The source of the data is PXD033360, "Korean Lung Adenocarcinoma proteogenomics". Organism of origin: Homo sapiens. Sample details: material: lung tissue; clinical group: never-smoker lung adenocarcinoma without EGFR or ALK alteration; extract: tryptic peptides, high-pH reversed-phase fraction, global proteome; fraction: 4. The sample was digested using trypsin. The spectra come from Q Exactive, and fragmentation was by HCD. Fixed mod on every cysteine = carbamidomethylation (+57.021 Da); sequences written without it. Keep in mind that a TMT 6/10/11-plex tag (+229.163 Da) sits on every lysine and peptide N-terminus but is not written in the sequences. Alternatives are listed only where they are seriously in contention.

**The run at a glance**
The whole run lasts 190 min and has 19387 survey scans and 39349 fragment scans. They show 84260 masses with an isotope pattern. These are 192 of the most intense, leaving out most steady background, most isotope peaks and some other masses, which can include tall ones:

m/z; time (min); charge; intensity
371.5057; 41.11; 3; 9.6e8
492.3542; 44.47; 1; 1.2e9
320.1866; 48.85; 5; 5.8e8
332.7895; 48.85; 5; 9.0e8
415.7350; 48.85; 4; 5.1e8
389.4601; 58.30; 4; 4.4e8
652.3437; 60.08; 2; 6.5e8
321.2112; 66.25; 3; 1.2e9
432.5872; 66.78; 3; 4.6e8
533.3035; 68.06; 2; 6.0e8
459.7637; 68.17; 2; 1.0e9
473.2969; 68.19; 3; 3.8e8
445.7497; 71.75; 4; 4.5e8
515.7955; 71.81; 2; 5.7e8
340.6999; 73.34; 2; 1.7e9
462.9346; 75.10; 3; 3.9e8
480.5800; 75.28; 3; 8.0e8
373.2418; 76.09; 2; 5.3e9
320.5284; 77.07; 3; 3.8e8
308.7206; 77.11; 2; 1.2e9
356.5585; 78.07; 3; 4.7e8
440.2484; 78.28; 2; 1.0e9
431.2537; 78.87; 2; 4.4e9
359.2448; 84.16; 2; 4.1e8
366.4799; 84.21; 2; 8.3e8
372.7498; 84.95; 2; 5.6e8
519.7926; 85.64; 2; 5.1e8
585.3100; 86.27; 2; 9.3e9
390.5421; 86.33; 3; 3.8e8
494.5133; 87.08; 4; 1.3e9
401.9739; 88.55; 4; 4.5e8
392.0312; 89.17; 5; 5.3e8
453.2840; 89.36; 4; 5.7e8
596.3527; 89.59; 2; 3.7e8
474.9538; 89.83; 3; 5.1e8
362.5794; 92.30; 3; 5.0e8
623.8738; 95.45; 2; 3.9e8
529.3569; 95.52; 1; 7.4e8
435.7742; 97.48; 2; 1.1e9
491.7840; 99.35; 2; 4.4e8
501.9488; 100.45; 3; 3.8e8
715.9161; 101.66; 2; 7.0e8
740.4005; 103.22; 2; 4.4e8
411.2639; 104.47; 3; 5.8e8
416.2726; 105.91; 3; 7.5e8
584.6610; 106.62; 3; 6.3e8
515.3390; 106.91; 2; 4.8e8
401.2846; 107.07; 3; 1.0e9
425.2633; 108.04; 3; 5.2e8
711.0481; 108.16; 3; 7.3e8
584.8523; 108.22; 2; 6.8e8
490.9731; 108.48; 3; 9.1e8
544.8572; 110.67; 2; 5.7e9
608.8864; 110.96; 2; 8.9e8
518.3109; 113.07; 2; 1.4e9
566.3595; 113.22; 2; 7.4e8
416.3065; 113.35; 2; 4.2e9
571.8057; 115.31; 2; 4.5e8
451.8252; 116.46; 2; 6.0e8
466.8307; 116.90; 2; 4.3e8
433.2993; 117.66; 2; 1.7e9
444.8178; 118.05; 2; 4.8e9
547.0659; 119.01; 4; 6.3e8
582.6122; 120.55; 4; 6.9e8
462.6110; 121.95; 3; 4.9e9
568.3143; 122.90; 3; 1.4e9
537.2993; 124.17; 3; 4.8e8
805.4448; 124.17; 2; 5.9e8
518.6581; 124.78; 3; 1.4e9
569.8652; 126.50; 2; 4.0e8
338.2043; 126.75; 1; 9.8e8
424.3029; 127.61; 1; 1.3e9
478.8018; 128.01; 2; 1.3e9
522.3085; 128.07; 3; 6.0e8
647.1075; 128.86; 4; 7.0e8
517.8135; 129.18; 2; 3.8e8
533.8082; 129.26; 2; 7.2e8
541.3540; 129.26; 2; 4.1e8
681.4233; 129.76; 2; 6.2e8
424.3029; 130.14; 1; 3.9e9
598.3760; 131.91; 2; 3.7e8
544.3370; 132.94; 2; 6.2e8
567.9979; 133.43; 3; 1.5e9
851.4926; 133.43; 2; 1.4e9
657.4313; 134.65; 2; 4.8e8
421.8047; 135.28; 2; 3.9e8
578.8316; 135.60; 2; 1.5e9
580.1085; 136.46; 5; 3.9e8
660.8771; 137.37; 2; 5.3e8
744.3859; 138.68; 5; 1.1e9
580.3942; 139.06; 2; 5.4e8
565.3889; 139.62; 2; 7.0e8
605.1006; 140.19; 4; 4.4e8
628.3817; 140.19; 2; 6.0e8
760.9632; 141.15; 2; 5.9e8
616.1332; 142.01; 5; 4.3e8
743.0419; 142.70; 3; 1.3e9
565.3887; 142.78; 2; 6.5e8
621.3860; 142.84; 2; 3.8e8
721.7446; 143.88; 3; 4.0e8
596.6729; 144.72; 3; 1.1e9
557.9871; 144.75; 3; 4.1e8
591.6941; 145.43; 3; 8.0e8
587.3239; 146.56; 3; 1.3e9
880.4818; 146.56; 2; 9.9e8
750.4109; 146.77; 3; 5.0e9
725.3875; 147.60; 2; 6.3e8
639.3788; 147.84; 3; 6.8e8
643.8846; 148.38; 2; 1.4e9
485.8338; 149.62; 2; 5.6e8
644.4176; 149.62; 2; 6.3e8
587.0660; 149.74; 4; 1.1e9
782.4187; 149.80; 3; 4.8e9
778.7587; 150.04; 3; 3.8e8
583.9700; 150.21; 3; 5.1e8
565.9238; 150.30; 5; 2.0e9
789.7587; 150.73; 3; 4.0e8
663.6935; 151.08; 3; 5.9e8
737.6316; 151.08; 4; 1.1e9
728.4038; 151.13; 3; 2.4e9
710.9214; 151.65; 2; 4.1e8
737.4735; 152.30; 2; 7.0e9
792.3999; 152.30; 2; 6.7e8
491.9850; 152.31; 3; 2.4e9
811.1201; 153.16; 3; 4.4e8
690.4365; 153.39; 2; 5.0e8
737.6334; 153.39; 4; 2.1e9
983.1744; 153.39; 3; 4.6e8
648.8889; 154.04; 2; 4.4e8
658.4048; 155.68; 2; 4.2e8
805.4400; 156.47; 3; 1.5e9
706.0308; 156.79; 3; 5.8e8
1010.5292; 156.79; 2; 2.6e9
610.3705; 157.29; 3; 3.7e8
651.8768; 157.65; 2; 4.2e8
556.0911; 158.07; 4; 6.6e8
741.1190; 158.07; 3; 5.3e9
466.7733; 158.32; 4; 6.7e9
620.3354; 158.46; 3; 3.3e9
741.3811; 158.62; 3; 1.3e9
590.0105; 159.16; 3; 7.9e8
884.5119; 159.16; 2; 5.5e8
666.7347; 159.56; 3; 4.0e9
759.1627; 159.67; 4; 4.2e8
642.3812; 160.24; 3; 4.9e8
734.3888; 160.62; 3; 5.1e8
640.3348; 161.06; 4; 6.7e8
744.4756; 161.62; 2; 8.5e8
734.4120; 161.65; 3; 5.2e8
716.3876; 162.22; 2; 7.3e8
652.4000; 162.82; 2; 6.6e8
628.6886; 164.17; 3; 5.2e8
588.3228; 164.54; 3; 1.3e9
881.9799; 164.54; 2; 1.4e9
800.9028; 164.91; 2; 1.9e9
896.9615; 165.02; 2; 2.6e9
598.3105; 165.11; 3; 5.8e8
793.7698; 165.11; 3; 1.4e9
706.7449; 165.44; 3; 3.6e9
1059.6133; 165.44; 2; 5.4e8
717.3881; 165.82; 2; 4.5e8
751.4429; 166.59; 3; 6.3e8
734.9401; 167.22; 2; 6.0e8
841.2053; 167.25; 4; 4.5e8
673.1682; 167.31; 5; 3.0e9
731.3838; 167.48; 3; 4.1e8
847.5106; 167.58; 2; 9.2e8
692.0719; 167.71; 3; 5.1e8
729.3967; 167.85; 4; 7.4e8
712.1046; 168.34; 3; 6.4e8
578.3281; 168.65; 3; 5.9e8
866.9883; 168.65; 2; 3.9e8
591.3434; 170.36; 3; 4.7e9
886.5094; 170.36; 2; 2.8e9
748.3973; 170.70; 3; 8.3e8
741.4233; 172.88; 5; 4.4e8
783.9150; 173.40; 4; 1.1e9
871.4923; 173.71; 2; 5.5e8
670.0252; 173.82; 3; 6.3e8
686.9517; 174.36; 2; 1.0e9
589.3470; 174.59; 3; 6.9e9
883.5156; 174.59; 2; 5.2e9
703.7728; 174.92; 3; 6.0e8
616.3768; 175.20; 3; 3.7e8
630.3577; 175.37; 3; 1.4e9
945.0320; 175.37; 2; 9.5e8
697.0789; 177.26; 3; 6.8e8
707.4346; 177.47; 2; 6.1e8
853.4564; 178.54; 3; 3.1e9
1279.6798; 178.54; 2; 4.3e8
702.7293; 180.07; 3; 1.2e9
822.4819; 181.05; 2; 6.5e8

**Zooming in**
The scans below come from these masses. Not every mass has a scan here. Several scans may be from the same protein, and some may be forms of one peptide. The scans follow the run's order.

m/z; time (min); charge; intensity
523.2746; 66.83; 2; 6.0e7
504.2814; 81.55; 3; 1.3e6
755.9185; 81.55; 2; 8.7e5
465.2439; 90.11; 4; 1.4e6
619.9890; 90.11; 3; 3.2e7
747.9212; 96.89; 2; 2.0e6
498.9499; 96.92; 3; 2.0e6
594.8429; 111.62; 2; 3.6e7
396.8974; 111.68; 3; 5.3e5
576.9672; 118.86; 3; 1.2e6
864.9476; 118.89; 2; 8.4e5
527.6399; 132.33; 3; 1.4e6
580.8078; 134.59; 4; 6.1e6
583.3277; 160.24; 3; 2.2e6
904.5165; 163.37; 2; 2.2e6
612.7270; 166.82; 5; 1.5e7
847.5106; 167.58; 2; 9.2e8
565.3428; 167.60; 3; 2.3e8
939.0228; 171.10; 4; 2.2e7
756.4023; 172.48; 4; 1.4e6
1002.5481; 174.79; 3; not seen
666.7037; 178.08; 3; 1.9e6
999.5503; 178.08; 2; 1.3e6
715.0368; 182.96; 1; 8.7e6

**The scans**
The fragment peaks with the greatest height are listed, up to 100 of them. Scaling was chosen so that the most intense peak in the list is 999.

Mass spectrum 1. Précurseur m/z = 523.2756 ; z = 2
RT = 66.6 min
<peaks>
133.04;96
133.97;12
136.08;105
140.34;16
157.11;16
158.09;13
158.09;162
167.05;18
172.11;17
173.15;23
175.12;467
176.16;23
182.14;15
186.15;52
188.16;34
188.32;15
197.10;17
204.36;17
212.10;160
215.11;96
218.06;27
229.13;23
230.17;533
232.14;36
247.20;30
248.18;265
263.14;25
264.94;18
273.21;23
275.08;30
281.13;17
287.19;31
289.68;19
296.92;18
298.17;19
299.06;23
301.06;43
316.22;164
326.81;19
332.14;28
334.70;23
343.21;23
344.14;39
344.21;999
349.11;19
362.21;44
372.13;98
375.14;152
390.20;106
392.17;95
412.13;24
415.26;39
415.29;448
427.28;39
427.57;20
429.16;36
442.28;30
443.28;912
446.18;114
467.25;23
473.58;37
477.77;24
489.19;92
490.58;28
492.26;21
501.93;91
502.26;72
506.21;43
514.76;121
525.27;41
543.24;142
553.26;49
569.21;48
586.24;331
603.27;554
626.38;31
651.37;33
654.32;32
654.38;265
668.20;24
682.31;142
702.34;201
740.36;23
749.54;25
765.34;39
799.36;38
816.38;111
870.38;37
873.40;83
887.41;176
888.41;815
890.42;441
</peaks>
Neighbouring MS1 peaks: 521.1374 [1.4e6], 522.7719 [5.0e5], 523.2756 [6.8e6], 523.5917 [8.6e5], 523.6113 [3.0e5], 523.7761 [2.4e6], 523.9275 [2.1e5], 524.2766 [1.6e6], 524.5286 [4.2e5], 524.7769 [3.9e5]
Possible sequences:
1. NVPNCGR (almost certain, 99%)
Source protein: Fibulin-1 (FBLN1, P23142)
Ion assignments: 133.04 -> imm C(cam), 157.11 -> y1-18, 158.09 -> y1-17, 175.12 -> y1, 212.10 -> internal PN, 215.11 -> y2-17, 218.06 -> internal CG, 230.17 -> whole tag, 232.14 -> y2, 275.08 -> internal NC, 316.22 -> a1, 344.21 -> b1, 372.13 -> internal PNC, 375.14 -> y3-17, 392.17 -> y3, 415.29 -> a2, 429.16 -> internal PNCG, 443.28 -> b2, 489.19 -> y4-17, 506.21 -> y4, 514.76 -> precursor-17(2+), 586.24 -> y5-17, 603.27 -> y5, 626.38 -> a4, 654.38 -> b4, 702.34 -> y6

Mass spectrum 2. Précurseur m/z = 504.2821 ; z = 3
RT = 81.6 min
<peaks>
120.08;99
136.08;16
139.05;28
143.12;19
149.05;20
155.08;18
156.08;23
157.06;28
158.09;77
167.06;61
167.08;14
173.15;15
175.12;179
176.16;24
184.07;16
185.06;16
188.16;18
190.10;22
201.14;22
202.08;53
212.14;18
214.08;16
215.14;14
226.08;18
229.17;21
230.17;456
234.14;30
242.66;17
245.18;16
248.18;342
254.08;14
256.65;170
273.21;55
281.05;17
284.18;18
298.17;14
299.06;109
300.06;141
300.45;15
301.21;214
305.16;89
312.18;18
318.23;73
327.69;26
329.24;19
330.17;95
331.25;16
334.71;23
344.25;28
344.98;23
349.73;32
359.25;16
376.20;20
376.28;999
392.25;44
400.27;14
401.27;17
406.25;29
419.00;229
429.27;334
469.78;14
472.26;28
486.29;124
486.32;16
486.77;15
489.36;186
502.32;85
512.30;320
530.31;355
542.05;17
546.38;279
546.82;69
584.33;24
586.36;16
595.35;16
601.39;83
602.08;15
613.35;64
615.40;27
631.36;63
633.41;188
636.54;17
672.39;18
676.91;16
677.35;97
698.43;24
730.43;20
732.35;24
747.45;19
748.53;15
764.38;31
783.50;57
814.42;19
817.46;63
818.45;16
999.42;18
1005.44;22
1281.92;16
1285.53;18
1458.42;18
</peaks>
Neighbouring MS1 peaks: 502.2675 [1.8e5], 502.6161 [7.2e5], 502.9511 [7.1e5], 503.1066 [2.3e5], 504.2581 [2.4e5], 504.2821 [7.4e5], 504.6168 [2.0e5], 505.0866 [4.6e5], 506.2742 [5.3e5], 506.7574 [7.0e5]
Possible sequences:
1. AQTM[+15.9949]SNSGIK (almost certain, 99%)
Source protein: Aminoacyl tRNA synthase complex-interacting multifunctional protein 1 (AIMP1, Q12904)
Ion assignments: 184.07 -> internal SN-18, 202.08 -> internal SN, 230.17 -> whole tag, 245.18 -> y2(2+), 273.21 -> a1, 301.21 -> b1, 359.25 -> y1-17, 376.28 -> y1, 401.27 -> a2, 429.27 -> b2, 489.36 -> y2, 502.32 -> a3, 512.30 -> b3-18, 530.31 -> b3, 546.38 -> y3, 613.35 -> b4-64, 615.40 -> y4-18, 633.41 -> y4, 677.35 -> b4, 730.43 -> y5-17, 747.45 -> y5, 764.38 -> b5, 814.42 -> b6-64, 817.46 -> y6-17, 1005.44 -> b8-17

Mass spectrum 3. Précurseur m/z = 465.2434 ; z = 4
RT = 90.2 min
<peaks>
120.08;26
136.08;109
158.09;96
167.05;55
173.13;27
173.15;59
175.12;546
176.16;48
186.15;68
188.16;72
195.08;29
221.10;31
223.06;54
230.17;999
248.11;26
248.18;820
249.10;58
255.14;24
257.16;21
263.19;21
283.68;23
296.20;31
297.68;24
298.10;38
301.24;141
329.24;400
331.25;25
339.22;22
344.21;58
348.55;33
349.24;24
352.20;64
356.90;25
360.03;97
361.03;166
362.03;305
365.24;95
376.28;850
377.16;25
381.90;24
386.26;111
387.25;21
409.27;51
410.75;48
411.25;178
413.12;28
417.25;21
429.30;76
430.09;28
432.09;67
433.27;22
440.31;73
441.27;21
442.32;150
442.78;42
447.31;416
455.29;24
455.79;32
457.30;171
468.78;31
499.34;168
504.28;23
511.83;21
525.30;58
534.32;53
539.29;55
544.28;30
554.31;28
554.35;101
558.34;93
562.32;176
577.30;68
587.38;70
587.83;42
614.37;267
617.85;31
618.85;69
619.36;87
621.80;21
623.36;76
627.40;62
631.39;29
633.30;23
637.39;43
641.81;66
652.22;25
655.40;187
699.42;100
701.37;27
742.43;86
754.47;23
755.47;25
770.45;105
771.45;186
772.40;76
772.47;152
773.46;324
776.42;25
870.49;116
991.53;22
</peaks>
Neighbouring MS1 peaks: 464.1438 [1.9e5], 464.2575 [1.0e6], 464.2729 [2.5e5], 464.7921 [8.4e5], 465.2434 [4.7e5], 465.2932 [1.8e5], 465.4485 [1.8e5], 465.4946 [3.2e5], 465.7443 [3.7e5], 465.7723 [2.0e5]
Possible sequences:
1. VLGDQQHCDEAK (almost certain, 99%)
Source protein: Large ribosomal subunit protein uL1 (RPL10A, P62906)
Ion assignments: 230.17 -> whole tag, 301.24 -> a1, 329.24 -> b1, 376.28 -> y1, 413.12 -> internal HCD, 429.30 -> y2-18, 442.32 -> b2, 447.31 -> y2, 499.34 -> b3, 504.28 -> b7(2+), 558.34 -> y3-18, 614.37 -> b4, 633.30 -> b9-17(2+), 641.81 -> b9(2+), 742.43 -> b5, 870.49 -> b6

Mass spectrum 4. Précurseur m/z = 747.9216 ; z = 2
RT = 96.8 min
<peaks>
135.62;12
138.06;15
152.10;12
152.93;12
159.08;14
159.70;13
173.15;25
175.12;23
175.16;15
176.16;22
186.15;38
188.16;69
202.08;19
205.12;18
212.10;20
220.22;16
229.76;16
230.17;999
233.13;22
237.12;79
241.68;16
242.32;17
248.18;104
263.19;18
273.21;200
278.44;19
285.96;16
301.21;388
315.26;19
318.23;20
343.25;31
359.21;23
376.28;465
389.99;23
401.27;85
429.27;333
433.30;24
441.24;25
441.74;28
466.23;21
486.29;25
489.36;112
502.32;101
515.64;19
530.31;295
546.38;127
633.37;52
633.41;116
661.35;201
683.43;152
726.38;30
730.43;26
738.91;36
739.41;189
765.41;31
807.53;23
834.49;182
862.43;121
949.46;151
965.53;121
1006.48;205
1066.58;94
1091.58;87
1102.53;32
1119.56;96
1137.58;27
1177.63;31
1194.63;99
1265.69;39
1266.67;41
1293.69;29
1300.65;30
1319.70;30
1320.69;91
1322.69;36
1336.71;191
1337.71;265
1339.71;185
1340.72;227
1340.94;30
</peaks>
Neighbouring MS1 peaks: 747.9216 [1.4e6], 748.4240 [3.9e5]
Against scan 2, this peptide measures about 16.00 Da lighter. Shared peaks include that scan's b1, b2, b3, y1, y2, y3 and y4. Shifted by that mass: that scan's b4 to 661.35.
Possible sequences:
1. AQTMSNSGIK (almost certain, 99%)
Source protein: Aminoacyl tRNA synthase complex-interacting multifunctional protein 1 (AIMP1, Q12904)
Ion assignments: 202.08 -> internal SN, 230.17 -> whole tag, 273.21 -> a1, 301.21 -> b1, 376.28 -> y1, 401.27 -> a2, 429.27 -> b2, 489.36 -> y2, 502.32 -> a3, 530.31 -> b3, 546.38 -> y3, 633.41 -> y4, 661.35 -> b4, 730.43 -> y5-17, 738.91 -> precursor-18(2+), 739.41 -> precursor-17(2+), 834.49 -> y6, 862.43 -> b6, 949.46 -> b7, 965.53 -> y7, 1006.48 -> b8, 1066.58 -> y8, 1091.58 -> a9, 1119.56 -> b9, 1194.63 -> y9

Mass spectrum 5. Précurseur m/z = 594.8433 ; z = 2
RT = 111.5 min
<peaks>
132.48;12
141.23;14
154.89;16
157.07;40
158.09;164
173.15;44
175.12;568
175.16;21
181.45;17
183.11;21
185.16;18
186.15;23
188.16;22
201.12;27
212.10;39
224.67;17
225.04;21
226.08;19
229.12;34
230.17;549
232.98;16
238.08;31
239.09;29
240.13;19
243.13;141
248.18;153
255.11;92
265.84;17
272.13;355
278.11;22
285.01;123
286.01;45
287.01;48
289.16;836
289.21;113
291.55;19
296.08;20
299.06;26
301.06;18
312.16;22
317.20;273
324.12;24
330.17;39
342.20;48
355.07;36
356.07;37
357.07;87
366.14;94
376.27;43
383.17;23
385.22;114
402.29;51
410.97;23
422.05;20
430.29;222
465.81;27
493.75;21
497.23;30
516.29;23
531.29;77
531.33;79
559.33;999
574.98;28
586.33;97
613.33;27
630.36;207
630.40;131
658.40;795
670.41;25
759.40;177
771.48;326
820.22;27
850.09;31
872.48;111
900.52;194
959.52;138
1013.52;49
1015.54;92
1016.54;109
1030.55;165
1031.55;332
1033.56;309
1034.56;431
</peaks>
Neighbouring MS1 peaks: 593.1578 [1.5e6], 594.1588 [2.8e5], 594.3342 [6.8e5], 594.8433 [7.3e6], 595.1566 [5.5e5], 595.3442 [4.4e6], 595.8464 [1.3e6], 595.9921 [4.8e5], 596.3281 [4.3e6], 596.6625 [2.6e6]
Possible sequences:
1. SIEVIENR (almost certain, 99%)
Source protein: Nuclear autoantigenic sperm protein (NASP, P49321)
Ion assignments: 158.09 -> y1-17, 175.12 -> y1, 201.12 -> internal EV-28, 229.12 -> internal EV, 230.17 -> whole tag, 243.13 -> internal IE, 272.13 -> y2-17, 289.16 -> y2, 289.21 -> a1, 317.20 -> b1, 342.20 -> internal IEV, 402.29 -> a2, 430.29 -> b2, 531.29 -> y4, 531.33 -> a3, 559.33 -> b3, 586.33 -> precursor-17(2+), 613.33 -> y5-17, 630.36 -> y5, 630.40 -> a4, 658.40 -> b4, 759.40 -> y6, 771.48 -> b5, 872.48 -> y7, 900.52 -> b6

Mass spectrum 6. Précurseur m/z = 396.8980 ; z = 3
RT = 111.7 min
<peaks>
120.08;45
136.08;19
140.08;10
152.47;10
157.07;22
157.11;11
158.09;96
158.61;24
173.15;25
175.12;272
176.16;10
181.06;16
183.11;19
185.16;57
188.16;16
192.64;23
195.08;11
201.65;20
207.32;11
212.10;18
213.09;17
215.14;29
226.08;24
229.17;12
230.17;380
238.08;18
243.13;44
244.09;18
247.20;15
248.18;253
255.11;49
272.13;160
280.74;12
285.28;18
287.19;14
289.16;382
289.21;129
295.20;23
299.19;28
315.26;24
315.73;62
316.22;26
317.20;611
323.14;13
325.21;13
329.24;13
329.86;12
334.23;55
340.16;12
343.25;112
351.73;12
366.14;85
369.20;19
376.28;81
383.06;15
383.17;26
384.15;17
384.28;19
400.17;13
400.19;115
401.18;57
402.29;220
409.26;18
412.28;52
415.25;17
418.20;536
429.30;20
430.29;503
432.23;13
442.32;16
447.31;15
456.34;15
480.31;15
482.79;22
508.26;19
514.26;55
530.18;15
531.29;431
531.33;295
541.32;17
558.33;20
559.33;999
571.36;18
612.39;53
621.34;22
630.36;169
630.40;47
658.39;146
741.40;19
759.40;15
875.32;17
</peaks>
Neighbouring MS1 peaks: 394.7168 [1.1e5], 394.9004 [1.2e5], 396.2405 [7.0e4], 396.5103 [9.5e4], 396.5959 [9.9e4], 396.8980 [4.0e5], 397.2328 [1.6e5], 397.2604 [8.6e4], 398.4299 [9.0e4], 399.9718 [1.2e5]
The same neutral mass as scan 5, in a different charge state and at about the same time. The peaks in common include scan 5's b2, b3, b4, y1, y2, y4, y5 and y6.
Possible sequences:
1. SIEVIENR (almost certain, 99%)
Source protein: Nuclear autoantigenic sperm protein (NASP, P49321)
Ion assignments: 157.11 -> y1-18, 158.09 -> y1-17, 175.12 -> y1, 215.14 -> internal IE-28, 226.08 -> internal EN-18, 230.17 -> whole tag, 243.13 -> internal IE, 244.09 -> internal EN, 272.13 -> y2-17, 289.16 -> y2, 289.21 -> a1, 317.20 -> b1, 400.19 -> y3-18, 401.18 -> y3-17, 402.29 -> a2, 412.28 -> b2-18, 418.20 -> y3, 430.29 -> b2, 514.26 -> y4-17, 531.29 -> y4, 531.33 -> a3, 541.32 -> b3-18, 559.33 -> b3, 630.36 -> y5, 630.40 -> a4, 658.39 -> b4, 759.40 -> y6

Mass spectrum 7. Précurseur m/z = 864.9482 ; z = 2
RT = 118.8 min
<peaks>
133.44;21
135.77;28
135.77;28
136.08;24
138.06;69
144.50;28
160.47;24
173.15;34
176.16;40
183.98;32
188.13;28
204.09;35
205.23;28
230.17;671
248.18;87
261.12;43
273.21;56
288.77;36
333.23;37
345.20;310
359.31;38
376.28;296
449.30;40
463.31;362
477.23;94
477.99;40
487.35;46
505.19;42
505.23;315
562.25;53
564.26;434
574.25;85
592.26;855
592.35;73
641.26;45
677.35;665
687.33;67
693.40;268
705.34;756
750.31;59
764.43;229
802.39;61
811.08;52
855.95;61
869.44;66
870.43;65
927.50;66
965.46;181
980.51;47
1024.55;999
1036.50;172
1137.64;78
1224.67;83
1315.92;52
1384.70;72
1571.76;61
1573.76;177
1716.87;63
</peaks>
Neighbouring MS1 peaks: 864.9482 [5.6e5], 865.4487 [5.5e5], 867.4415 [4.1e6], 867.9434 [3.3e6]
Possible sequences:
1. DCSLPYATESK (almost certain, 99%)
Source protein: Fibulin-1 (FBLN1, P23142)
Ion assignments: 136.08 -> imm Y, 230.17 -> whole tag, 261.12 -> internal PY, 345.20 -> b1, 376.28 -> y1, 463.31 -> y2, 477.23 -> a2, 505.23 -> b2, 562.25 -> internal PYATE, 564.26 -> a3, 574.25 -> b3-18, 592.26 -> b3, 592.35 -> y3, 677.35 -> a4, 687.33 -> b4-18, 693.40 -> y4, 705.34 -> b4, 764.43 -> y5, 802.39 -> b5, 855.95 -> precursor-18(2+), 927.50 -> y6, 965.46 -> b6, 1024.55 -> y7, 1036.50 -> b7, 1137.64 -> y8, 1224.67 -> y9, 1384.70 -> y10

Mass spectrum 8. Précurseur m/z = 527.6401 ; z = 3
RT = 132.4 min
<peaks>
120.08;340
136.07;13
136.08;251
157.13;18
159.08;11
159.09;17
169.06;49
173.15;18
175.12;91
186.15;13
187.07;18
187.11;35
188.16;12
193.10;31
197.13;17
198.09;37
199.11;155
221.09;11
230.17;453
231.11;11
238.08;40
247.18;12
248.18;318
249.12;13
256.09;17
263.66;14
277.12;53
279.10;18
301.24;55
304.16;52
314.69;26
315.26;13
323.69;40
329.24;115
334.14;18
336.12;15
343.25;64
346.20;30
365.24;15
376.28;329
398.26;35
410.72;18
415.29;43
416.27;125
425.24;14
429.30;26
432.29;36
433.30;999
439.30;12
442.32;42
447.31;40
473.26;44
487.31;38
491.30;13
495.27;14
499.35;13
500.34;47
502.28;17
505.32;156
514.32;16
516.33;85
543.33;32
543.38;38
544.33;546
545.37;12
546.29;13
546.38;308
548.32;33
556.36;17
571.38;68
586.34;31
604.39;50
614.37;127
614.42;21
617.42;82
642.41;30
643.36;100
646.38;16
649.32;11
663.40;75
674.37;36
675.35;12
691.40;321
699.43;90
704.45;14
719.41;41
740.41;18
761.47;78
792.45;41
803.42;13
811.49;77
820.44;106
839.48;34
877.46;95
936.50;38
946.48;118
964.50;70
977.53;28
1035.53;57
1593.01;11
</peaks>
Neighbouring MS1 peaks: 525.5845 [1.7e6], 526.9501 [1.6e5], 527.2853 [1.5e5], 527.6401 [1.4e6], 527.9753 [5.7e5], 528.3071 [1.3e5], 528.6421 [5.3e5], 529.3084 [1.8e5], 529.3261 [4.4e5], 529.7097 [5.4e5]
Possible sequences:
1. VSQFEGSALGK (almost certain, 99%)
Source protein: Apolipoprotein A-I (APOA1, P02647)
Ion assignments: 120.08 -> imm F, 159.08 -> internal SA, 169.06 -> internal EG-18, 187.07 -> internal EG, 230.17 -> whole tag, 249.12 -> internal FE-28, 277.12 -> internal FE, 301.24 -> a1, 329.24 -> b1, 334.14 -> internal FEG, 376.28 -> y1, 398.26 -> b2-18, 415.29 -> y2-18, 416.27 -> b2, 433.30 -> y2, 516.33 -> a3, 544.33 -> b3, 546.38 -> y3, 617.42 -> y4, 663.40 -> a4, 674.37 -> b4-17, 691.40 -> b4, 704.45 -> y5, 761.47 -> y6, 792.45 -> a5, 803.42 -> b5-17, 820.44 -> b5, 877.46 -> b6, 936.50 -> a7, 946.48 -> b7-18, 964.50 -> b7, 1035.53 -> b8

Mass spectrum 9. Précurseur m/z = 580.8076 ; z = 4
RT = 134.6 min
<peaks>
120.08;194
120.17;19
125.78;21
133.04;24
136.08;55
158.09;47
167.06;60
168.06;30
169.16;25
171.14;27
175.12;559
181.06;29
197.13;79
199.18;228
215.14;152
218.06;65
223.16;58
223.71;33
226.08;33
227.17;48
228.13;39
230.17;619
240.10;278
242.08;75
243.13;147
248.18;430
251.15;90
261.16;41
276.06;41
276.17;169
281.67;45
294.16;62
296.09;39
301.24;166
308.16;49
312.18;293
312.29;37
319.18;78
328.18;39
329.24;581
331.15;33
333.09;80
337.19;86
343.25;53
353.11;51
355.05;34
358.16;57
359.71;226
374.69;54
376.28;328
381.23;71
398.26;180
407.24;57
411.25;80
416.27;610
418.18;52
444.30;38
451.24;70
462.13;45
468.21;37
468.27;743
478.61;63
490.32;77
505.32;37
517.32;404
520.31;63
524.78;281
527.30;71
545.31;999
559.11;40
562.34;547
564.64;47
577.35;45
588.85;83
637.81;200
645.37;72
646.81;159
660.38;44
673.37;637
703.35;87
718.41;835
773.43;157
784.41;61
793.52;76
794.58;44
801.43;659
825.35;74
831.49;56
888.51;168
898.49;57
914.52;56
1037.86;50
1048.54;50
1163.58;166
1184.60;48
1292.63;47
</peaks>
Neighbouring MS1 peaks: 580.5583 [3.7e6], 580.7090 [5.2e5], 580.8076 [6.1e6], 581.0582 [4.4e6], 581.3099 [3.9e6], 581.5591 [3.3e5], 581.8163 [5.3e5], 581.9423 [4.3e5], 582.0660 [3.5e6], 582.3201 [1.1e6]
Possible sequences:
1. VSEQQLLEDCGIHLGVHR selected as M+1 (almost certain, 99%)
Source protein: NAD(+) hydrolase SARM1 (SARM1, Q6SZW1)
Ion assignments: 133.04 -> imm C(cam), 158.09 -> y1-17, 175.12 -> y1, 199.18 -> internal LL-28, 215.14 -> internal LE-28, 218.06 -> internal CG, 223.16 -> internal IH-28, 227.17 -> internal LL, 230.17 -> whole tag, 243.13 -> internal LE, 251.15 -> internal IH, 276.06 -> internal DC, 294.16 -> internal GVH, 301.24 -> a1, 312.18 -> y2, 329.24 -> b1, 331.15 -> internal CGI, 333.09 -> internal DCG, 358.16 -> internal LED, 359.71 -> y6(2+), 398.26 -> b2-18, 407.24 -> internal HLGV, 411.25 -> y3, 416.27 -> b2, 451.24 -> y4-17, 462.13 -> internal EDCG, 468.21 -> internal CGIH, 468.27 -> y4, 517.32 -> a3, 524.78 -> y9(2+), 527.30 -> b3-18, 545.31 -> b3, 637.81 -> y11-18(2+), 645.37 -> a4, 646.81 -> y11(2+), 673.37 -> b4, 703.35 -> y12(2+), 718.41 -> y6, 773.43 -> a5, 784.41 -> b5-17, 801.43 -> b5, 831.49 -> y7, 888.51 -> y8, 914.52 -> b6, 1048.54 -> y9, 1163.58 -> y10, 1292.63 -> y11

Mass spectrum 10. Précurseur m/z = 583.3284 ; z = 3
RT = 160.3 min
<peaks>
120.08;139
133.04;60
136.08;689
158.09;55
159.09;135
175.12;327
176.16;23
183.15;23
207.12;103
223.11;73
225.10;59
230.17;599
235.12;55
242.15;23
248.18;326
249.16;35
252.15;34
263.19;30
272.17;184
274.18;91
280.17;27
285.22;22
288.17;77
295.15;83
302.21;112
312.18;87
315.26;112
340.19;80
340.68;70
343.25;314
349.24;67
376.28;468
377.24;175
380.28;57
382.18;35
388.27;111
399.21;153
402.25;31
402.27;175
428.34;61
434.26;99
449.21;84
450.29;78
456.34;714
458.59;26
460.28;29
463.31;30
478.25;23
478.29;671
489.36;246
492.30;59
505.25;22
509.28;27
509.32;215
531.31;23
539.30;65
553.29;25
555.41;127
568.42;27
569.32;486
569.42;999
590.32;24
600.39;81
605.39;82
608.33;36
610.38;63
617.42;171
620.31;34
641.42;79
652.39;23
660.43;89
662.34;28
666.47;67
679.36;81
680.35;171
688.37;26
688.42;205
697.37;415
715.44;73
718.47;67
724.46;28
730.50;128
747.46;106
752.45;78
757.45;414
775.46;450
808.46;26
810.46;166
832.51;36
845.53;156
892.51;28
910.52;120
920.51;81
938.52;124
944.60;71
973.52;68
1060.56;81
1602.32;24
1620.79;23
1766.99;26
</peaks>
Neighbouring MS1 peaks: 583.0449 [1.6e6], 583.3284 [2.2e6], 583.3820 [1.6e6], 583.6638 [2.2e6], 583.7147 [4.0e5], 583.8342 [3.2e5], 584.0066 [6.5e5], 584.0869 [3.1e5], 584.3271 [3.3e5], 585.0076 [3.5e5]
Possible sequences:
1. FTPLSYIQGLSHR (almost certain, 99%)
Source protein: Calcium load-activated calcium channel (TMCO1, Q9UM00)
Ion assignments: 120.08 -> imm F, 136.08 -> imm Y, 158.09 -> y1-17, 175.12 -> y1, 225.10 -> internal SH, 230.17 -> whole tag, 242.15 -> internal IQ, 295.15 -> y2-17, 312.18 -> y2, 340.19 -> y6-18(2+), 340.68 -> y6-17(2+), 349.24 -> a1, 377.24 -> b1, 382.18 -> y3-17, 399.21 -> y3, 450.29 -> a2, 460.28 -> b2-18, 478.29 -> b2, 569.32 -> y5, 660.43 -> a4, 679.36 -> y6-18, 680.35 -> y6-17, 688.42 -> b4, 697.37 -> y6, 747.46 -> a5, 757.45 -> b5-18, 775.46 -> b5, 810.46 -> y7, 910.52 -> a6, 920.51 -> b6-18, 938.52 -> b6, 973.52 -> y8, 1060.56 -> y9

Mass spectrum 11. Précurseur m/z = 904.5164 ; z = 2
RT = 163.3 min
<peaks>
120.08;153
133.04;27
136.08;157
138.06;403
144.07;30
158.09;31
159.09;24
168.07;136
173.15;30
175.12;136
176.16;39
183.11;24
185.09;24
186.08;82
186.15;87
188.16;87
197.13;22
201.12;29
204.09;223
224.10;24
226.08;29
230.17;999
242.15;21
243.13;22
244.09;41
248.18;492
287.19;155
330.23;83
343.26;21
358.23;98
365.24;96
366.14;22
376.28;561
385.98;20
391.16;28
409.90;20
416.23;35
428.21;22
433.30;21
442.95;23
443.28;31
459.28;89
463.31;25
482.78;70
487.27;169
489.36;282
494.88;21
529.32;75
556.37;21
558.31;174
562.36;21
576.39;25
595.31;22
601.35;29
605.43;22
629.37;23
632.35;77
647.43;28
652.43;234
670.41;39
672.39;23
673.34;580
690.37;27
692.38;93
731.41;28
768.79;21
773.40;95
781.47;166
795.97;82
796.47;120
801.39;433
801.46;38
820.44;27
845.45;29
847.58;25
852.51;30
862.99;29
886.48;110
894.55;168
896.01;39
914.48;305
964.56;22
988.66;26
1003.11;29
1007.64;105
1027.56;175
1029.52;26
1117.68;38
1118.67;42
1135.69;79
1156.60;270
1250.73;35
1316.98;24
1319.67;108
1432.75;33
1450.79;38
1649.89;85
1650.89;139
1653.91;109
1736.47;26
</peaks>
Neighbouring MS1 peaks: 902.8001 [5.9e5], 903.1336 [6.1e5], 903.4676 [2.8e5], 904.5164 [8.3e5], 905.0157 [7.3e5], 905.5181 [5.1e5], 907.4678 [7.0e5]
Possible sequences:
1. GAEADQIIEYLK (almost certain, 99%)
Source protein: Aminoacyl tRNA synthase complex-interacting multifunctional protein 1 (AIMP1, Q12904)
Ion assignments: 136.08 -> imm Y, 230.17 -> whole tag, 242.15 -> internal QI, 243.13 -> internal IE, 244.09 -> internal DQ, 287.19 -> b1, 330.23 -> a2, 358.23 -> b2, 376.28 -> y1, 428.21 -> internal ADQI, 459.28 -> a3, 487.27 -> b3, 489.36 -> y2, 558.31 -> b4, 652.43 -> y3, 673.34 -> b5, 773.40 -> a6, 781.47 -> y4, 801.39 -> b6, 886.48 -> a7, 894.55 -> y5, 896.01 -> precursor-17(2+), 914.48 -> b7, 1007.64 -> y6, 1027.56 -> b8, 1117.68 -> y7-18, 1118.67 -> y7-17, 1135.69 -> y7, 1156.60 -> b9, 1250.73 -> y8, 1319.67 -> b10, 1432.75 -> b11, 1450.79 -> y10

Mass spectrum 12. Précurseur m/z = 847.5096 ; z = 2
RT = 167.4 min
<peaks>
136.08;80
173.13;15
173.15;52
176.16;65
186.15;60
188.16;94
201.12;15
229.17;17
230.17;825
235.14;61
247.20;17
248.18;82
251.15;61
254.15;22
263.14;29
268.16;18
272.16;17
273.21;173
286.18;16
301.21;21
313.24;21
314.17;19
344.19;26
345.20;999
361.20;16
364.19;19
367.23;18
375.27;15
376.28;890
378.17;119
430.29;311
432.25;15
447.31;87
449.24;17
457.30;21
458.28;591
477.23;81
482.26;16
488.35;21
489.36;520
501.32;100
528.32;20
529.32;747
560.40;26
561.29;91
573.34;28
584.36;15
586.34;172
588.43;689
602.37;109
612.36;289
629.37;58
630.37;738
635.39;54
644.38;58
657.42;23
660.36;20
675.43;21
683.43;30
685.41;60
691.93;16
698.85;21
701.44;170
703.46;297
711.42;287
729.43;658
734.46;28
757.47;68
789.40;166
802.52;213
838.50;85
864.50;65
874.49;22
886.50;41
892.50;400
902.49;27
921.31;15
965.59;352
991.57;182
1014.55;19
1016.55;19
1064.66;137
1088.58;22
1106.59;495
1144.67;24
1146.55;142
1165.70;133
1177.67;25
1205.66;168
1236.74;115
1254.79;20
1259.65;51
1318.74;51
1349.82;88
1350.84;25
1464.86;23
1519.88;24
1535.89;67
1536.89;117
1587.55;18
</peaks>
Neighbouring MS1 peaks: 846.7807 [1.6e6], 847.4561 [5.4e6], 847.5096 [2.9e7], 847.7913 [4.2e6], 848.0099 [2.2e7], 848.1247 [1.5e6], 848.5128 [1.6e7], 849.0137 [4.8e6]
Possible sequences:
1. DLATVYVDVLK (almost certain, 99%)
Source protein: Apolipoprotein A-I (APOA1, P02647)
Ion assignments: 136.08 -> imm Y, 173.13 -> internal TV-28, 201.12 -> internal TV, 230.17 -> whole tag, 235.14 -> internal VY-28, 254.15 -> internal ATV-18, 263.14 -> internal VY, 268.16 -> internal LAT-18, 272.16 -> internal ATV, 286.18 -> internal LAT, 314.17 -> internal VDV, 345.20 -> b1, 364.19 -> internal TVY, 376.28 -> y1, 378.17 -> internal YVD, 430.29 -> a2, 458.28 -> b2, 477.23 -> internal VYVD, 489.36 -> y2, 501.32 -> a3, 529.32 -> b3, 588.43 -> y3, 602.37 -> a4, 612.36 -> b4-18, 630.37 -> b4, 701.44 -> a5, 703.46 -> y4, 711.42 -> b5-18, 729.43 -> b5, 802.52 -> y5, 838.50 -> precursor-18(2+), 864.50 -> a6, 874.49 -> b6-18, 892.50 -> b6, 965.59 -> y6, 991.57 -> b7, 1064.66 -> y7, 1088.58 -> b8-18, 1106.59 -> b8, 1165.70 -> y8, 1177.67 -> a9, 1205.66 -> b9, 1236.74 -> y9, 1318.74 -> b10, 1349.82 -> y10
Likely also present: AMEVEIEDLHLQIDDIAK, charge 3, m/z 847.46; its peaks: 432.25 -> b2, 447.31 -> y2, 560.40 -> y3, 561.29 -> b3, 660.36 -> b4, 675.43 -> y4, 789.40 -> b5, 902.49 -> b6, 1144.67 -> y8, 1146.55 -> b8, 1259.65 -> b9

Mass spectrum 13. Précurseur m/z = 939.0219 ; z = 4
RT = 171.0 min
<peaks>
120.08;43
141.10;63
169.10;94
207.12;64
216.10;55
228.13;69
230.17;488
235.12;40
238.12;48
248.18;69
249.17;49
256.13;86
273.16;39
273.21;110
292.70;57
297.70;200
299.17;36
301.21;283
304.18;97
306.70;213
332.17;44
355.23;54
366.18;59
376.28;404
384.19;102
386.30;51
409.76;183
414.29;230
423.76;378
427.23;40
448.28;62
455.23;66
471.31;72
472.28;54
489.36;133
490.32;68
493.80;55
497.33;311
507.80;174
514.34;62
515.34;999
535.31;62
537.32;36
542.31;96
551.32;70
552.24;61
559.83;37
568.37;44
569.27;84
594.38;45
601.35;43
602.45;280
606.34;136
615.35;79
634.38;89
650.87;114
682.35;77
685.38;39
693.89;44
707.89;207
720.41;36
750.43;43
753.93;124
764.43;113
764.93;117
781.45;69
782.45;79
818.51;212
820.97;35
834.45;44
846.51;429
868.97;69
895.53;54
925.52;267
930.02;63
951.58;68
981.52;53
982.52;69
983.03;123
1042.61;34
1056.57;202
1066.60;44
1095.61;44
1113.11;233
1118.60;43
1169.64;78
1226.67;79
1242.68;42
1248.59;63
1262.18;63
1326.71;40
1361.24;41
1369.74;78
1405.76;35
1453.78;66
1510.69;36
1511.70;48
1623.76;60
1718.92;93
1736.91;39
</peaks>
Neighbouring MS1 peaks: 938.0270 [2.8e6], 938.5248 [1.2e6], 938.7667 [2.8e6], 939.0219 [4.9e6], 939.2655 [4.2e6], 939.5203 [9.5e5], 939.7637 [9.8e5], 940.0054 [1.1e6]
Possible sequences:
1. AITPPHPASQANIIFDITEGNLRDSFDIIK selected as M+1 (highly likely, 90%)
Source protein: Fibulin-1 (FBLN1, P23142)
Ion assignments: 120.08 -> imm F, 141.10 -> internal PA-28, 169.10 -> internal PA, 207.12 -> internal PH-28, 216.10 -> internal SQ, 228.13 -> internal NI, 230.17 -> whole tag, 235.12 -> internal PH, 238.12 -> internal PAS-18, 256.13 -> internal PAS, 273.21 -> a1, 299.17 -> internal ANI, 301.21 -> b1, 332.17 -> internal PPH, 376.28 -> y1, 384.19 -> internal PASQ, 386.30 -> a2, 414.29 -> b2, 423.76 -> b6(2+), 427.23 -> internal QANI, 455.23 -> internal PASQA, 472.28 -> b7(2+), 489.36 -> y2, 497.33 -> b3-18, 507.80 -> b8(2+), 515.34 -> b3, 542.31 -> b9-18(2+), 551.32 -> b9(2+), 569.27 -> internal PASQAN, 594.38 -> b4-18, 602.45 -> y3, 606.34 -> b10-18(2+), 615.35 -> b10(2+), 650.87 -> b11(2+), 707.89 -> b12(2+), 753.93 -> y11(2+), 764.43 -> b13(2+), 764.93 -> b13(2+) isotope, 818.51 -> a6, 820.97 -> b14(2+), 846.51 -> b6, 868.97 -> y13(2+), 925.52 -> y14(2+), 951.58 -> y6, 983.03 -> y15(2+), 1056.57 -> y16(2+), 1066.60 -> y7, 1113.11 -> y17(2+), 1169.64 -> y18(2+), 1226.67 -> y19(2+), 1262.18 -> y20(2+), 1369.74 -> y22(2+), 1453.78 -> y24(2+), 1718.92 -> y13-18

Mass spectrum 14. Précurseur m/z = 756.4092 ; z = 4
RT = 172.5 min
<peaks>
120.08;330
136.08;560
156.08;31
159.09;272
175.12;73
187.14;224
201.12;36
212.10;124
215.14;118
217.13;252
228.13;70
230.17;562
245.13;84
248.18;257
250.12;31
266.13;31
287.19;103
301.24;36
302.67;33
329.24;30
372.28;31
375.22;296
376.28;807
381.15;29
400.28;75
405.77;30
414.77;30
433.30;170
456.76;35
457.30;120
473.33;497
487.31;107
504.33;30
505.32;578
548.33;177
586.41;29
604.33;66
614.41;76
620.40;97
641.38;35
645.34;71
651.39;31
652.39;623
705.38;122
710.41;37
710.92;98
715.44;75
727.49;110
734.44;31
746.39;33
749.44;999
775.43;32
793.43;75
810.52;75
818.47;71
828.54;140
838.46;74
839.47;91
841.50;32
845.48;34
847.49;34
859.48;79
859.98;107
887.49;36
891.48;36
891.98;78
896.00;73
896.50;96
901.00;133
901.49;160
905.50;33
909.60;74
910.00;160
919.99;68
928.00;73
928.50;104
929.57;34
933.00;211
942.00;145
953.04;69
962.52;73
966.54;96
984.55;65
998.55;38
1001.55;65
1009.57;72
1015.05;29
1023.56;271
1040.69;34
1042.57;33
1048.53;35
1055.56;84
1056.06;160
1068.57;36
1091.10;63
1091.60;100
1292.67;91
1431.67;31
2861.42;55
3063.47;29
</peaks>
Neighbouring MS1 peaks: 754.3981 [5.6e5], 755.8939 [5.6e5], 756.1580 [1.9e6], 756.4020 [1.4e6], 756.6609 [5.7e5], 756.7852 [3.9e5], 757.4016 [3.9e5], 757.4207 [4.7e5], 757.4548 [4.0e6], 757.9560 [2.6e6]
Possible sequences:
1. GLGM[+15.9949]TLSYLFREPATINYPFEK selected as M+1 (almost certain, 98%)
Source protein: NADH dehydrogenase [ubiquinone] iron-sulfur protein 8, mitochondrial (NDUFS8, O00217)
Ion assignments: 120.08 -> imm F, 136.08 -> imm Y, 187.14 -> internal TL-28, 201.12 -> internal LS, 215.14 -> internal TL, 217.13 -> internal PF-28, 228.13 -> internal IN, 230.17 -> whole tag, 245.13 -> internal PF, 287.19 -> b1, 372.28 -> a2, 375.22 -> y4(2+), 376.28 -> y1, 400.28 -> b2, 456.76 -> y5(2+), 457.30 -> b3, 487.31 -> y2-18, 505.32 -> y2, 604.33 -> b4, 641.38 -> b5-64, 652.39 -> y3, 705.38 -> b5, 749.44 -> y4, 818.47 -> b6, 841.50 -> b7-64, 887.49 -> b7-18, 891.48 -> b14(2+), 891.98 -> b14(2+) isotope, 905.50 -> b7, 933.00 -> b15-18(2+), 942.00 -> b15(2+), 998.55 -> b16(2+), 1055.56 -> b17(2+), 1056.06 -> b17(2+) isotope, 1068.57 -> b8

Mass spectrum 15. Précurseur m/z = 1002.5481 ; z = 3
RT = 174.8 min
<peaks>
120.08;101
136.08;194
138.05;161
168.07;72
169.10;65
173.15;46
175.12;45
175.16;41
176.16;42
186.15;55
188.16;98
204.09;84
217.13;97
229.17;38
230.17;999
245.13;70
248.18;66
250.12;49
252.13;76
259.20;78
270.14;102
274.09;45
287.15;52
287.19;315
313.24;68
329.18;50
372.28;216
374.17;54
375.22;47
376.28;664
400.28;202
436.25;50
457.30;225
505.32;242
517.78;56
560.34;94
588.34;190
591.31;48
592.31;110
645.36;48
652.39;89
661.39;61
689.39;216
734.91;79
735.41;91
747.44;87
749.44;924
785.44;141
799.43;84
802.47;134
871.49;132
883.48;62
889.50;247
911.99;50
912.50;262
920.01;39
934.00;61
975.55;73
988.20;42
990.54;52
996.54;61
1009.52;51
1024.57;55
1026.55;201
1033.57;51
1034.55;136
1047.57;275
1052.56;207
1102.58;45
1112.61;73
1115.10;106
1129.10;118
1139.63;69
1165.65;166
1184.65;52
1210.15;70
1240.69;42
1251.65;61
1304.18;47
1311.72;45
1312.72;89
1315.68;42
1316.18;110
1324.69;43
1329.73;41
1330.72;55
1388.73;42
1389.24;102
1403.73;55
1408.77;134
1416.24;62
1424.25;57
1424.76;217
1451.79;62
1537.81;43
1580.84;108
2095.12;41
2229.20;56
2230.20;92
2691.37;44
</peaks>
Possible sequences:
1. GLGMTLSYLFREPATINYPFEK (almost certain, 99%)
Source protein: NADH dehydrogenase [ubiquinone] iron-sulfur protein 8, mitochondrial (NDUFS8, O00217)
Ion assignments: 120.08 -> imm F, 136.08 -> imm Y, 169.10 -> internal PA, 217.13 -> internal PF-28, 230.17 -> whole tag, 245.13 -> internal PF, 252.13 -> internal PAT-18, 259.20 -> a1, 270.14 -> internal PAT, 287.19 -> b1, 329.18 -> internal TIN, 372.28 -> a2, 374.17 -> internal PFE, 375.22 -> y4(2+), 376.28 -> y1, 400.28 -> b2, 457.30 -> b3, 505.32 -> y2, 560.34 -> a4, 588.34 -> b4, 652.39 -> y3, 661.39 -> a5, 689.39 -> b5, 734.91 -> b11(2+), 735.41 -> b11(2+) isotope, 749.44 -> y4, 799.43 -> b12(2+), 802.47 -> b6, 871.49 -> b7-18, 883.48 -> b14(2+), 889.50 -> b7, 911.99 -> y13-18(2+), 912.50 -> y5, 934.00 -> b15(2+), 990.54 -> b16(2+), 996.54 -> precursor-18(3+), 1009.52 -> y6-17, 1024.57 -> a8, 1026.55 -> y6, 1034.55 -> b8-18, 1047.57 -> b17(2+), 1052.56 -> b8, 1102.58 -> y16(2+), 1129.10 -> b18(2+), 1139.63 -> y7, 1165.65 -> b9, 1240.69 -> y8, 1311.72 -> y9, 1312.72 -> b10, 1315.68 -> b21(2+), 1316.18 -> b21(2+) isotope, 1408.77 -> y10, 1451.79 -> b11-17, 1537.81 -> y11, 1580.84 -> b12-17

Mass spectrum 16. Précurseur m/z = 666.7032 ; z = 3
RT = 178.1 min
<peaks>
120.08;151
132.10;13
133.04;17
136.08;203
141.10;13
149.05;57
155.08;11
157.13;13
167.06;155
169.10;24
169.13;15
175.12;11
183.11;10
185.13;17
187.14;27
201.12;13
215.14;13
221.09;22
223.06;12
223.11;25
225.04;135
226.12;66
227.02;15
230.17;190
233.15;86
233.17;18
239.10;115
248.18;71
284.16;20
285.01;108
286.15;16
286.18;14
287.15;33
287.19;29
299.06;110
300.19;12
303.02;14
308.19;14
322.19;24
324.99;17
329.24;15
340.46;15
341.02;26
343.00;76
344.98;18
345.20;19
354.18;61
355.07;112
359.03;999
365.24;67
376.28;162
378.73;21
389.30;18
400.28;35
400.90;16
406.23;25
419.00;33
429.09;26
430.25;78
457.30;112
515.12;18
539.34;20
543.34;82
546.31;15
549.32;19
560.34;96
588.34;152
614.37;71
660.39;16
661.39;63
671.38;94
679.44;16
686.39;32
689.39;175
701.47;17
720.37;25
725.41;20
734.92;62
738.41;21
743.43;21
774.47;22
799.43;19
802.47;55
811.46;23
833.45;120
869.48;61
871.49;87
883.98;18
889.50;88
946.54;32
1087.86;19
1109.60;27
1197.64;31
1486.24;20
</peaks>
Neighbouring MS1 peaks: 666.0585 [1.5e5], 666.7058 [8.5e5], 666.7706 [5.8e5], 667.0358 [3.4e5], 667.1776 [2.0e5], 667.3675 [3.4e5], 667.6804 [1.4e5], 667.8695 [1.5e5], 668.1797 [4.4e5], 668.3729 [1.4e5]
Against scan 15, the neutral mass is about 1007.53 Da lighter. The peaks in common include that scan's b2, b3, b4, b5, b6, b7, b11(2+) and b12(2+). Shifted by that mass: that scan's y8 to 233.15 (y2 here).
Possible sequences:
1. GLGMTLSYLFREPATI (almost certain, 99%)
Source protein: NADH dehydrogenase [ubiquinone] iron-sulfur protein 8, mitochondrial (NDUFS8, O00217)
Ion assignments: 120.08 -> imm F, 132.10 -> y1, 136.08 -> imm Y, 215.14 -> y2-18, 230.17 -> whole tag, 233.15 -> y2, 286.18 -> y3-18, 287.19 -> b1, 400.28 -> b2, 457.30 -> b3, 546.31 -> internal LFRE, 560.34 -> a4, 588.34 -> b4, 661.39 -> a5, 671.38 -> b5-18, 686.39 -> y6, 689.39 -> b5, 734.92 -> b11(2+), 799.43 -> b12(2+), 802.47 -> b6, 833.45 -> y7, 871.49 -> b7-18, 889.50 -> b7, 946.54 -> y8, 1109.60 -> y9

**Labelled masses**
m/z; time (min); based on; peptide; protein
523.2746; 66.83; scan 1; NVPNCGR; FBLN1
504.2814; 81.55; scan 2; AQTM[+15.9949]SNSGIK; AIMP1
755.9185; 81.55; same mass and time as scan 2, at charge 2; AQTM[+15.9949]SNSGIK; AIMP1
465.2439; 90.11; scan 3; VLGDQQHCDEAK; RPL10A
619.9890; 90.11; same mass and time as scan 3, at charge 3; VLGDQQHCDEAK; RPL10A
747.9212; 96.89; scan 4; AQTMSNSGIK; AIMP1
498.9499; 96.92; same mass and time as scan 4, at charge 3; AQTMSNSGIK; AIMP1
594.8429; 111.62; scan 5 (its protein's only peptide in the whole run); SIEVIENR; NASP (rests on one peptide)
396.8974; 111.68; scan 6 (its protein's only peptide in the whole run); SIEVIENR; NASP (rests on one peptide)
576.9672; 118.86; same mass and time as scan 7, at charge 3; DCSLPYATESK; FBLN1
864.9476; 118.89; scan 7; DCSLPYATESK; FBLN1
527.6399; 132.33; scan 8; VSQFEGSALGK; APOA1
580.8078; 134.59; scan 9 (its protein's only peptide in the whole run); VSEQQLLEDCGIHLGVHR selected as M+1; SARM1 (rests on one peptide)
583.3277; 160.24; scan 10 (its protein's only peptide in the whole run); FTPLSYIQGLSHR; TMCO1 (rests on one peptide)
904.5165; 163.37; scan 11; GAEADQIIEYLK; AIMP1
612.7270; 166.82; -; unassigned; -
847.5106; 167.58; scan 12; DLATVYVDVLK; APOA1
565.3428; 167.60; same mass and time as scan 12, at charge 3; DLATVYVDVLK; APOA1
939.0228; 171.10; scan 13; AITPPHPASQANIIFDITEGNLRDSFDIIK selected as M+1; FBLN1
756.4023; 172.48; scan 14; GLGM[+15.9949]TLSYLFREPATINYPFEK selected as M+1; NDUFS8
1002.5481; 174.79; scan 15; GLGMTLSYLFREPATINYPFEK; NDUFS8
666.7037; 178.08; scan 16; GLGMTLSYLFREPATI; NDUFS8
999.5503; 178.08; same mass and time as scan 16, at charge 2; GLGMTLSYLFREPATI; NDUFS8
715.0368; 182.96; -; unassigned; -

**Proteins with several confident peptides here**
- Scans 1, 7 and 13: 3 peptides of Fibulin-1 (FBLN1, P23142). These scans cover residues 49-59, 337-343 and 620-649 of its 703 residues.
- Scans 2, 4 and 11: 2 peptides of Aminoacyl tRNA synthase complex-interacting multifunctional protein 1 (AIMP1, Q12904). These scans cover residues 15-26 and 303-312 of its 312 residues.
- Scans 8 and 12: 2 peptides of Apolipoprotein A-I (APOA1, P02647). These scans cover residues 37-47 and 54-64 of its 267 residues.
- Scans 14, 15 and 16: 2 peptides of NADH dehydrogenase [ubiquinone] iron-sulfur protein 8, mitochondrial (NDUFS8, O00217). These scans cover residues 67-88 of its 210 residues.